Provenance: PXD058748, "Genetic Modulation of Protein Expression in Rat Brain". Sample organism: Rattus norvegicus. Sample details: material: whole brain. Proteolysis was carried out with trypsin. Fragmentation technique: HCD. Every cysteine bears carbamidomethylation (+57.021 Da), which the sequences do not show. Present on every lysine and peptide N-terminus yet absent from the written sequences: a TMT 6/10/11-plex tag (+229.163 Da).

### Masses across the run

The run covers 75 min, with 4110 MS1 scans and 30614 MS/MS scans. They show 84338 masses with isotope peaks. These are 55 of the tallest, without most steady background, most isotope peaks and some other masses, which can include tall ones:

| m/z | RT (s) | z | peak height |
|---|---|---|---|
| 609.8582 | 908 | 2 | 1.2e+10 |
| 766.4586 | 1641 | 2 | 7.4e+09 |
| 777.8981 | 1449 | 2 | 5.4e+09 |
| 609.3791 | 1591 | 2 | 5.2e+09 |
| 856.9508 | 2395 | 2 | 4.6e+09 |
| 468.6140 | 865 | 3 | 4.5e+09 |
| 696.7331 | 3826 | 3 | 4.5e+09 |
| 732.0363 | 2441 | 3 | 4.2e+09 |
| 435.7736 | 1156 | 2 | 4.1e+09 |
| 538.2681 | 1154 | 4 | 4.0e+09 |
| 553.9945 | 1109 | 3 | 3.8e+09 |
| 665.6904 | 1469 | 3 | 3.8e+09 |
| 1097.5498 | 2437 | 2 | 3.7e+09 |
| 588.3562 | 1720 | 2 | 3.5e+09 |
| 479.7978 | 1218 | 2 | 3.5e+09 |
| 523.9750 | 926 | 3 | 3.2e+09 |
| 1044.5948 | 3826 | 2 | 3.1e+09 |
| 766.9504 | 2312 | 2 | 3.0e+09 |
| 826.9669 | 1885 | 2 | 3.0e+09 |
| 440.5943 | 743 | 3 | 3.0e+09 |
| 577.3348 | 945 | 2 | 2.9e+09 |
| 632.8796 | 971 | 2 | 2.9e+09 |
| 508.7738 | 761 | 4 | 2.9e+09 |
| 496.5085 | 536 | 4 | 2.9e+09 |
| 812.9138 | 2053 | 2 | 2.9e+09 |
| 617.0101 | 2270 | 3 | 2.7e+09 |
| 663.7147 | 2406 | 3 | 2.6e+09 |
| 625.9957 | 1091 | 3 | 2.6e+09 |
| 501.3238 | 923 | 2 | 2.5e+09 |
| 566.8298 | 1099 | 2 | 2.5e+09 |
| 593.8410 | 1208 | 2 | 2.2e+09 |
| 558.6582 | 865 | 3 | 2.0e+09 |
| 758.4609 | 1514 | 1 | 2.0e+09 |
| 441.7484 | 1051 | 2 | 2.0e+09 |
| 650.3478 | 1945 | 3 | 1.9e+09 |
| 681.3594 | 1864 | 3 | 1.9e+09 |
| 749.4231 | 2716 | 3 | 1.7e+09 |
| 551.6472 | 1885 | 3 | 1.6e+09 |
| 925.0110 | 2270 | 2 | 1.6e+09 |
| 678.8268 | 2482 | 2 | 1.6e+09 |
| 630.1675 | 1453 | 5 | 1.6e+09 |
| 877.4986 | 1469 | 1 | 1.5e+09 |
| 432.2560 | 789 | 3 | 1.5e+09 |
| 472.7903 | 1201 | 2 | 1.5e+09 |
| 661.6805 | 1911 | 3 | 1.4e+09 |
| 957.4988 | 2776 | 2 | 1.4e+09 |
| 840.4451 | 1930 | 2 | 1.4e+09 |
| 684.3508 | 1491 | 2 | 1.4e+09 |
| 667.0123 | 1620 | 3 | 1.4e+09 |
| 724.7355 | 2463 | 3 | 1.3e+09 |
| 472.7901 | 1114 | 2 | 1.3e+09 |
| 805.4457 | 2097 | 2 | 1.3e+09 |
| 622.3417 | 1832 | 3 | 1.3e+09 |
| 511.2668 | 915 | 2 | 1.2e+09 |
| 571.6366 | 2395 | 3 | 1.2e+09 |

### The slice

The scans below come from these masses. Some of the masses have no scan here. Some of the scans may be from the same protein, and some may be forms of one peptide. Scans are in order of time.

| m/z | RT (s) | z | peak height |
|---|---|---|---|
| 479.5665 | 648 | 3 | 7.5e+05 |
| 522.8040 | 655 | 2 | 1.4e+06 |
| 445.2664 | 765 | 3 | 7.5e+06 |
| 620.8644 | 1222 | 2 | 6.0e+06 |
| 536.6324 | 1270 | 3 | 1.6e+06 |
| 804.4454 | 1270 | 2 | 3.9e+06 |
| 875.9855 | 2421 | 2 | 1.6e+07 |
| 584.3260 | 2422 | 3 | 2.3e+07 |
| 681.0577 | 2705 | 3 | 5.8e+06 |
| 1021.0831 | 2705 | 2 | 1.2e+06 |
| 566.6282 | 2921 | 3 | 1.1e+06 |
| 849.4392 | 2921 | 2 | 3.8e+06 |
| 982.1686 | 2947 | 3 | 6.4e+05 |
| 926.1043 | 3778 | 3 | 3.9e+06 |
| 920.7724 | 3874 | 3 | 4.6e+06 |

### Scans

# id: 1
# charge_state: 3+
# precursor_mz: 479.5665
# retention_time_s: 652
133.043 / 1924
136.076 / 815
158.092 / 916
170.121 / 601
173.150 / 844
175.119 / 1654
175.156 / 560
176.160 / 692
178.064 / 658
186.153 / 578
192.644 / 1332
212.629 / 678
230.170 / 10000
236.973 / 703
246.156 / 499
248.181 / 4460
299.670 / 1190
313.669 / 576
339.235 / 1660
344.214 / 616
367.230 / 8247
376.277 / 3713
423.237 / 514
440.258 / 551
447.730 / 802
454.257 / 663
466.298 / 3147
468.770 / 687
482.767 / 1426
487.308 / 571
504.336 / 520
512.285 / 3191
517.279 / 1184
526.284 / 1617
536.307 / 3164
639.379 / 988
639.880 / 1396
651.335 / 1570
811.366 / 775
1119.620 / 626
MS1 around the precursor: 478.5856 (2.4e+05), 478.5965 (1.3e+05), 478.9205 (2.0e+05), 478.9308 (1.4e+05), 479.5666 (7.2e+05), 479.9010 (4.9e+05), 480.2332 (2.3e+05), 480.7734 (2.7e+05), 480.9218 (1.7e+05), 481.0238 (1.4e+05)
Best hit: HVCCDCK
Certainty: 99%
Assignments: 376.277 = y1, 536.307 = y2, 651.335 = y3, 811.366 = y4, 367.230 = b1, 466.298 = b2, 313.669 = b3++, 339.235 = a1, 133.043 = C(cam) immonium, 230.170 = intact tag

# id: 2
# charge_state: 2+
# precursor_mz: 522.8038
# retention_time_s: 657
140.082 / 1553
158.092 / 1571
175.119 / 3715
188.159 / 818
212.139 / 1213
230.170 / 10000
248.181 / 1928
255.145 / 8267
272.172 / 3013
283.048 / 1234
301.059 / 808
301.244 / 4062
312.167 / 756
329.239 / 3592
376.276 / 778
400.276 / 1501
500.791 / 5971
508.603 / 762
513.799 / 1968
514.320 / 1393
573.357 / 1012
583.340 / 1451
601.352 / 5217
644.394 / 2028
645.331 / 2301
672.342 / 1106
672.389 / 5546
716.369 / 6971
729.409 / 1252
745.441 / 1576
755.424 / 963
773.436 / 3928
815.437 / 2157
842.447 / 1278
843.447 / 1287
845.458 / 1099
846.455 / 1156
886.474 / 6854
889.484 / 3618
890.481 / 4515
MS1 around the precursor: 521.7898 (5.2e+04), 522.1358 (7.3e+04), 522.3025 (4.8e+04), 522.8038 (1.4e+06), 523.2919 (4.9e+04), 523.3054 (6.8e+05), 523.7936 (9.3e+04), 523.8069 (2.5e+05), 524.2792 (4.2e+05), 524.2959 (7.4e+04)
Best hit: VAGGSATPR
Certainty: 99%
Assignments: 175.119 = y1, 272.172 = y2, 645.331 = y7, 716.369 = y8, 329.239 = b1, 400.276 = b2, 514.320 = b4, 601.352 = b5, 672.389 = b6, 773.436 = b7, 158.092 = y1-NH3, 255.145 = y2-NH3, 583.340 = b5-H2O, 755.424 = b7-H2O, 301.244 = a1, 573.357 = a5, 644.394 = a6, 745.441 = a7, 513.799 = p-H2O++, 230.170 = intact tag

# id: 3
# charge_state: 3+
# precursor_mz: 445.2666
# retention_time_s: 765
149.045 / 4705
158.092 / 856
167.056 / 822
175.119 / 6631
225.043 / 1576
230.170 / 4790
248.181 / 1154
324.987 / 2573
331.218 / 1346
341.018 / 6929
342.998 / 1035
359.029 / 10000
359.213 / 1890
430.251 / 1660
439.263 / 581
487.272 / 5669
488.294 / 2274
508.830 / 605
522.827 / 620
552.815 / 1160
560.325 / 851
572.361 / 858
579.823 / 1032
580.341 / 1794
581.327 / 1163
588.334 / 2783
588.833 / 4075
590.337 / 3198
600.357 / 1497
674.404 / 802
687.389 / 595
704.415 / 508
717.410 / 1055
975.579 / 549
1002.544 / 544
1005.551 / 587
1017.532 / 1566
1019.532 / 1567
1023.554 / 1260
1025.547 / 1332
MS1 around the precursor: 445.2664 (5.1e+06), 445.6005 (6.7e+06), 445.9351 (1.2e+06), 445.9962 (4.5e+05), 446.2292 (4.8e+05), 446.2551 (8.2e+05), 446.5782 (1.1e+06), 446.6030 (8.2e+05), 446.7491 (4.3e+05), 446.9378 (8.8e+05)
Best hit: EAGISKDR
Certainty: 99%
Assignments: 175.119 = y1, 975.579 = y7, 488.294 = y7++, 359.213 = b1, 430.251 = b2, 487.272 = b3, 600.357 = b4, 687.389 = b5, 522.827 = b6++, 580.341 = b7++, 158.092 = y1-NH3, 717.410 = y4-NH3, 331.218 = a1, 572.361 = a4, 439.263 = p-H2O+++, 560.325 = SKD internal, 230.170 = intact tag

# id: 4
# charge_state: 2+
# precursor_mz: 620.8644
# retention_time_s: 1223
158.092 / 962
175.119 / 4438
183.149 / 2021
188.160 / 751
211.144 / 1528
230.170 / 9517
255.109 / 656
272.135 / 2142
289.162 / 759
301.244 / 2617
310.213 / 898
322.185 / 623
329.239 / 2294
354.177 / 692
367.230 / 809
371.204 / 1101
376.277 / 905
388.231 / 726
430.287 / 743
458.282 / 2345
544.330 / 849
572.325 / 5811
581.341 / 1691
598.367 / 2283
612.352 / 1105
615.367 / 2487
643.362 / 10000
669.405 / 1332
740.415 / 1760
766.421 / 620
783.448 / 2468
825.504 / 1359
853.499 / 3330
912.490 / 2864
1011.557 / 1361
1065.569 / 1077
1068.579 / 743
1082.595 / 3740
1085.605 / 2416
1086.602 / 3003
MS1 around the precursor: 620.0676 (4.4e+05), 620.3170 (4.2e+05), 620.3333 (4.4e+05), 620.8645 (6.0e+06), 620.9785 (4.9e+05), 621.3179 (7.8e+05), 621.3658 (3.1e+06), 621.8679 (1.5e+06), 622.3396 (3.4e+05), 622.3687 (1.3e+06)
Best hit: VENAPIVNR
Certainty: 99%
Assignments: 175.119 = y1, 289.162 = y2, 388.231 = y3, 598.367 = y5, 669.405 = y6, 783.448 = y7, 912.490 = y8, 329.239 = b1, 458.282 = b2, 572.325 = b3, 643.362 = b4, 740.415 = b5, 853.499 = b6, 158.092 = y1-NH3, 272.135 = y2-NH3, 371.204 = y3-NH3, 581.341 = y5-NH3, 766.421 = y7-NH3, 301.244 = a1, 430.287 = a2, 544.330 = a3, 615.367 = a4, 825.504 = a6, 612.352 = p-NH3++, 183.149 = PI-CO internal, 211.144 = PI internal, 310.213 = PIV internal, 230.170 = intact tag

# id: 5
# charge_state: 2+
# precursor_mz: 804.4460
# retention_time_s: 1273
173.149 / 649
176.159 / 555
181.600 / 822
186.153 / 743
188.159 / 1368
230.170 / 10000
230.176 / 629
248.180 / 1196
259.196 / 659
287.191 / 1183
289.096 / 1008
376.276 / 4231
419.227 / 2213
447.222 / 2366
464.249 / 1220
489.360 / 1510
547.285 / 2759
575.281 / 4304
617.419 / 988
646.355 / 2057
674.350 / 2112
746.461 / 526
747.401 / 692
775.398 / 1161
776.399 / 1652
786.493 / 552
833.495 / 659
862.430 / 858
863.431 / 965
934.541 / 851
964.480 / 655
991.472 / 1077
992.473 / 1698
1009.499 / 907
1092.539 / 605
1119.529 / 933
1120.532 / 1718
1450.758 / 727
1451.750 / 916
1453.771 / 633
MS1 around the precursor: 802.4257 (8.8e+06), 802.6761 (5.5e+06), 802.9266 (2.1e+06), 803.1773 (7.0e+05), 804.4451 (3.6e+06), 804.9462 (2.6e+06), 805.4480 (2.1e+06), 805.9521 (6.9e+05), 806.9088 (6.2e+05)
Best hit: GCQVTSEQIK
Certainty: 99%
Assignments: 376.276 = y1, 489.360 = y2, 617.419 = y3, 746.461 = y4, 833.495 = y5, 934.541 = y6, 287.191 = b1, 447.222 = b2, 575.281 = b3, 674.350 = b4, 775.398 = b5, 862.430 = b6, 991.472 = b7, 1119.529 = b8, 259.196 = a1, 419.227 = a2, 547.285 = a3, 646.355 = a4, 747.401 = a5, 289.096 = CQ internal, 230.170 = intact tag

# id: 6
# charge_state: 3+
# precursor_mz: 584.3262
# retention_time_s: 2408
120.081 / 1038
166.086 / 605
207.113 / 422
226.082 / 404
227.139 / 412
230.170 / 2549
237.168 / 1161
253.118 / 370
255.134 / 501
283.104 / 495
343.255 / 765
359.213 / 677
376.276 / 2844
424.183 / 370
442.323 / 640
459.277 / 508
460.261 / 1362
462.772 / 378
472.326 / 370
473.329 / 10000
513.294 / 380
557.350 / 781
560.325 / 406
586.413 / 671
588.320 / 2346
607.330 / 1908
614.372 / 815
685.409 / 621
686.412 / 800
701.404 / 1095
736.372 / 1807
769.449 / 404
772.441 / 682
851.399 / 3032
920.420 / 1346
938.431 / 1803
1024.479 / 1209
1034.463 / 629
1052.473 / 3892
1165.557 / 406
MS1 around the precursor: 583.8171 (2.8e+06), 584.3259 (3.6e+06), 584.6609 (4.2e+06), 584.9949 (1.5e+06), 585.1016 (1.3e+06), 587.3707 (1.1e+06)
Best hit: ETFEDSNLLPK
Certainty: 99%
Assignments: 376.276 = y1, 473.329 = y2, 237.168 = y2++, 586.413 = y3, 359.213 = b1, 460.261 = b2, 607.330 = b3, 736.372 = b4, 851.399 = b5, 938.431 = b6, 1052.473 = b7, 1165.557 = b8, 920.420 = b6-H2O, 1034.463 = b7-H2O, 1024.479 = a7, 120.081 = F immonium, 230.170 = intact tag

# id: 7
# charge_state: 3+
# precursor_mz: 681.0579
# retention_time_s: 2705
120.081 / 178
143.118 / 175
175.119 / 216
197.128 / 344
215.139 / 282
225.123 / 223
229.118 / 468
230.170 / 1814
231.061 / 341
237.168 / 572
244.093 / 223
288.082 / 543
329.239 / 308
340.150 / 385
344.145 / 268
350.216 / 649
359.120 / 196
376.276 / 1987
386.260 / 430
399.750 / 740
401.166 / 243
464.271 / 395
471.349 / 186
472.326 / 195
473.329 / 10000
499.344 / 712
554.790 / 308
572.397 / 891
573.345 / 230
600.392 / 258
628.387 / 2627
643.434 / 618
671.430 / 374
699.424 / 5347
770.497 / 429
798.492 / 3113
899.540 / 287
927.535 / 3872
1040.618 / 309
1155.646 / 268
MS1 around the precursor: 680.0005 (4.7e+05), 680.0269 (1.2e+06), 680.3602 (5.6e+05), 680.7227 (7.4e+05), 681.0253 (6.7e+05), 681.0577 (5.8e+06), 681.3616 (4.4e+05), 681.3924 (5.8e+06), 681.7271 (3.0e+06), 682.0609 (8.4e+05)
Best hit: VGLEAVELDDGAAVPK
Certainty: 99%
Assignments: 376.276 = y1, 473.329 = y2, 237.168 = y2++, 572.397 = y3, 643.434 = y4, 329.239 = b1, 386.260 = b2, 499.344 = b3, 628.387 = b4, 699.424 = b5, 798.492 = b6, 927.535 = b7, 1040.618 = b8, 1155.646 = b9, 471.349 = a3, 600.392 = a4, 671.430 = a5, 770.497 = a6, 899.540 = a7, 197.128 = VP internal, 229.118 = VE internal, 231.061 = DD internal, 244.093 = DGA internal, 288.082 = DDG internal, 344.145 = LDD internal, 359.120 = DDGA internal, 401.166 = LDDG internal, 230.170 = intact tag

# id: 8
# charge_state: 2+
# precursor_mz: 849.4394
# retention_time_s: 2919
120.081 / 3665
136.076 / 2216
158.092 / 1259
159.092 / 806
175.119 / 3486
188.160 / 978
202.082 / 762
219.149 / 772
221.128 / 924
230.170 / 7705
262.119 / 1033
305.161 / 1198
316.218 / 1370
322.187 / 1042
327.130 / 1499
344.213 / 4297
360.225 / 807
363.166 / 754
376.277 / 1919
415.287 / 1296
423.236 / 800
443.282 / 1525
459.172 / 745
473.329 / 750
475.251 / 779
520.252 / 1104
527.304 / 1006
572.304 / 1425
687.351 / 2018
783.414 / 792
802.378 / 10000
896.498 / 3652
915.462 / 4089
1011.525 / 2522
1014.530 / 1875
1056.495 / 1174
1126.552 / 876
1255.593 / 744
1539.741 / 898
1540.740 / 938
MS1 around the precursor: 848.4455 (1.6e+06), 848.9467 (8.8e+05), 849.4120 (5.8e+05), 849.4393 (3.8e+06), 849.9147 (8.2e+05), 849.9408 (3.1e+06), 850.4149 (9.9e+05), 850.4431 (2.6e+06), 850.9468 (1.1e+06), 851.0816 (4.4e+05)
Best hit: NVEDDIVFNTFR
Certainty: 99%
Assignments: 175.119 = y1, 322.187 = y2, 423.236 = y3, 783.414 = y6, 896.498 = y7, 1011.525 = y8, 1126.552 = y9, 1255.593 = y10, 344.213 = b1, 443.282 = b2, 687.351 = b4, 802.378 = b5, 915.462 = b6, 1014.530 = b7, 158.092 = y1-NH3, 305.161 = y2-NH3, 520.252 = y4-NH3, 316.218 = a1, 415.287 = a2, 262.119 = FN internal, 363.166 = FNT internal, 459.172 = VEDD internal, 475.251 = DIVF internal, 120.081 = F immonium, 230.170 = intact tag

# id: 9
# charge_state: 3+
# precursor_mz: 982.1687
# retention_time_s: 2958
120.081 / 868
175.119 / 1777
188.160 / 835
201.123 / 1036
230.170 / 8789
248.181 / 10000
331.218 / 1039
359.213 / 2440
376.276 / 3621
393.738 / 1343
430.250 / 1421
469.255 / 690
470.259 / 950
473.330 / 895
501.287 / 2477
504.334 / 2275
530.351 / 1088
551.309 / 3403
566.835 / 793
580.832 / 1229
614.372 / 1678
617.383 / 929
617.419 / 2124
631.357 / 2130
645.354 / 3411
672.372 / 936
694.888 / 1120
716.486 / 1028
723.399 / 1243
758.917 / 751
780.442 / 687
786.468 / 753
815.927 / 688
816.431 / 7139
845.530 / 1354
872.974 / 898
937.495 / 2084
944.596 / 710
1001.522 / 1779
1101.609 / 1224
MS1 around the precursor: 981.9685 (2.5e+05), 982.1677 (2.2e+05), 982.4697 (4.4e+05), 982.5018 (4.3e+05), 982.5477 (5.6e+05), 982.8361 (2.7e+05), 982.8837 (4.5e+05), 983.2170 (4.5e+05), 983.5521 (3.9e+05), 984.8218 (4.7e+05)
Best hit: RSVVDSLDIESM(+15.99)TIEDEYSGPK
Certainty: 90%
Assignments: 376.276 = y1, 473.330 = y2, 530.351 = y3, 617.383 = y4, 780.442 = y5, 786.468 = b5, 393.738 = b5++, 1101.609 = b8, 551.309 = b8++, 672.372 = b10++, 230.170 = intact tag

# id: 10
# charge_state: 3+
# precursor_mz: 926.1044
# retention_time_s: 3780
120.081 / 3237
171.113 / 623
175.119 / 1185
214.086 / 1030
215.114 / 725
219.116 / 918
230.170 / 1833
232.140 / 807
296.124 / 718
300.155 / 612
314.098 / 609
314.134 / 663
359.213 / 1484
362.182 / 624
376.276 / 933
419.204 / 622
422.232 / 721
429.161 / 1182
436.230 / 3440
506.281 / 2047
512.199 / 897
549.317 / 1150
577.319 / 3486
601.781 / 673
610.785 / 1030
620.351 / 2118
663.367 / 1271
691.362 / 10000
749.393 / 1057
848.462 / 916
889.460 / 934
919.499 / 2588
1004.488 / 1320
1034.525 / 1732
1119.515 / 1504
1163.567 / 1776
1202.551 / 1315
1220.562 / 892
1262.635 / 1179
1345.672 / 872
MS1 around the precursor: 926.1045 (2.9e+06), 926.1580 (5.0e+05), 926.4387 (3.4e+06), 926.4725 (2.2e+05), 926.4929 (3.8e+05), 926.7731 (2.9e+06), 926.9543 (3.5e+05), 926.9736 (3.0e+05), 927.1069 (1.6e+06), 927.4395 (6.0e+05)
Best hit: EFANPTDDTFM(+15.99)VEDAVEAIGFGR
Certainty: 99%
Assignments: 175.119 = y1, 232.140 = y2, 436.230 = y4, 549.317 = y5, 620.351 = y6, 749.393 = y7, 848.462 = y8, 919.499 = y9, 1034.525 = y10, 1163.567 = y11, 1262.635 = y12, 359.213 = b1, 506.281 = b2, 577.319 = b3, 691.362 = b4, 889.460 = b6, 1004.488 = b7, 1119.515 = b8, 1220.562 = b9, 215.114 = y2-NH3, 362.182 = y3-NH3, 419.204 = y4-NH3, 1345.672 = y13-CH4SO, 1202.551 = b9-H2O, 663.367 = a4, 171.113 = AV internal, 296.124 = PTD-H2O internal, 300.155 = AVE internal, 314.134 = PTD internal, 429.161 = PTDD internal, 120.081 = F immonium, 230.170 = intact tag

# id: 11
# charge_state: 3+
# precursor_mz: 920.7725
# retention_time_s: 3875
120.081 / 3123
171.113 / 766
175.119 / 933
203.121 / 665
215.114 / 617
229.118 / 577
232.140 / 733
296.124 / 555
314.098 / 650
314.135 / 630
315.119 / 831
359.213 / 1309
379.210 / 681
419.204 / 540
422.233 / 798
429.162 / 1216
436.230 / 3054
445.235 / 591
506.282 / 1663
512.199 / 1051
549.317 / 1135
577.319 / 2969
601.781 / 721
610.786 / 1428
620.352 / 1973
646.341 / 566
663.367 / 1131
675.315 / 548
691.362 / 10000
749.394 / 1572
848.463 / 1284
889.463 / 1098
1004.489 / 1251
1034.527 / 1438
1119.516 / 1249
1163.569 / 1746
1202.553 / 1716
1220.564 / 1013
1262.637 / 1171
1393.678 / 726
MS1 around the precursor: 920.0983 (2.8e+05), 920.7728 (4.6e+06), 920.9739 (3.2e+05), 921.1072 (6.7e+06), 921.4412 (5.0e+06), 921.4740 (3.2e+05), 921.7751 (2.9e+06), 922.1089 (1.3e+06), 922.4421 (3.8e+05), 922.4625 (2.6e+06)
Against scan 10, the neutral mass is about 16.00 Da lighter. Shared peaks include that scan's y4, y5, y6, y7, y8, y10, y11 and y12.
Best hit: EFANPTDDTFMVEDAVEAIGFGR
Certainty: 99%
Assignments: 175.119 = y1, 232.140 = y2, 379.210 = y3, 436.230 = y4, 549.317 = y5, 620.352 = y6, 749.394 = y7, 848.463 = y8, 1034.527 = y10, 1163.569 = y11, 1262.637 = y12, 1393.678 = y13, 359.213 = b1, 506.282 = b2, 577.319 = b3, 691.362 = b4, 889.463 = b6, 1004.489 = b7, 1119.516 = b8, 1220.564 = b9, 215.114 = y2-NH3, 419.204 = y4-NH3, 1202.553 = b9-H2O, 663.367 = a4, 171.113 = AV internal, 229.118 = VE internal, 296.124 = PTD-H2O internal, 314.135 = PTD internal, 429.162 = PTDD internal, 120.081 = F immonium

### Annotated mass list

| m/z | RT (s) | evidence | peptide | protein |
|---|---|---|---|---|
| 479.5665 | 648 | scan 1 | HVCCDCK | Rnf34 |
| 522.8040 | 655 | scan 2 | VAGGSATPR | Tmem25 |
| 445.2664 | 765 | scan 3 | EAGISKDR | Taldo1 |
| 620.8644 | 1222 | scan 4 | VENAPIVNR | Fbxo38 |
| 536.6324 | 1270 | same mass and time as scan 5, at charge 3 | GCQVTSEQIK | Fbxo38 |
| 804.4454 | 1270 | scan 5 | GCQVTSEQIK | Fbxo38 |
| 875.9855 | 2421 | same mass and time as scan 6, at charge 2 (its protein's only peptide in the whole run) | ETFEDSNLLPK | Asns (rests on one peptide) |
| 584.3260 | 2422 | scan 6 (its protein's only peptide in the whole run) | ETFEDSNLLPK | Asns (rests on one peptide) |
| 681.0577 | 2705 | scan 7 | VGLEAVELDDGAAVPK | Svop |
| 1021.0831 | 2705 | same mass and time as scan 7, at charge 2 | VGLEAVELDDGAAVPK | Svop |
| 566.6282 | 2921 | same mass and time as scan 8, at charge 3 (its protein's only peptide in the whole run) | NVEDDIVFNTFR | Pmch (rests on one peptide) |
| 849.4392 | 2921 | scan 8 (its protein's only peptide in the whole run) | NVEDDIVFNTFR | Pmch (rests on one peptide) |
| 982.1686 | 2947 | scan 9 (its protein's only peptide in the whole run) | RSVVDSLDIESM(+15.99)TIEDEYSGPK | Ppp5c (rests on one peptide) |
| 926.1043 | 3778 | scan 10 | EFANPTDDTFM(+15.99)VEDAVEAIGFGR | Svop |
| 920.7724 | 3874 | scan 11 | EFANPTDDTFMVEDAVEAIGFGR | Svop |

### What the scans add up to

- Scans 4 and 5: 2 peptides of F-box protein 38 (Fbxo38, D3ZIK8). These scans cover residues 675-684 and 966-974 of its 1190 residues.
- Scans 7, 10 and 11: 2 peptides of Synaptic vesicle 2-related protein (Svop, Q9Z2I7). These scans cover residues 43-81 of its 548 residues.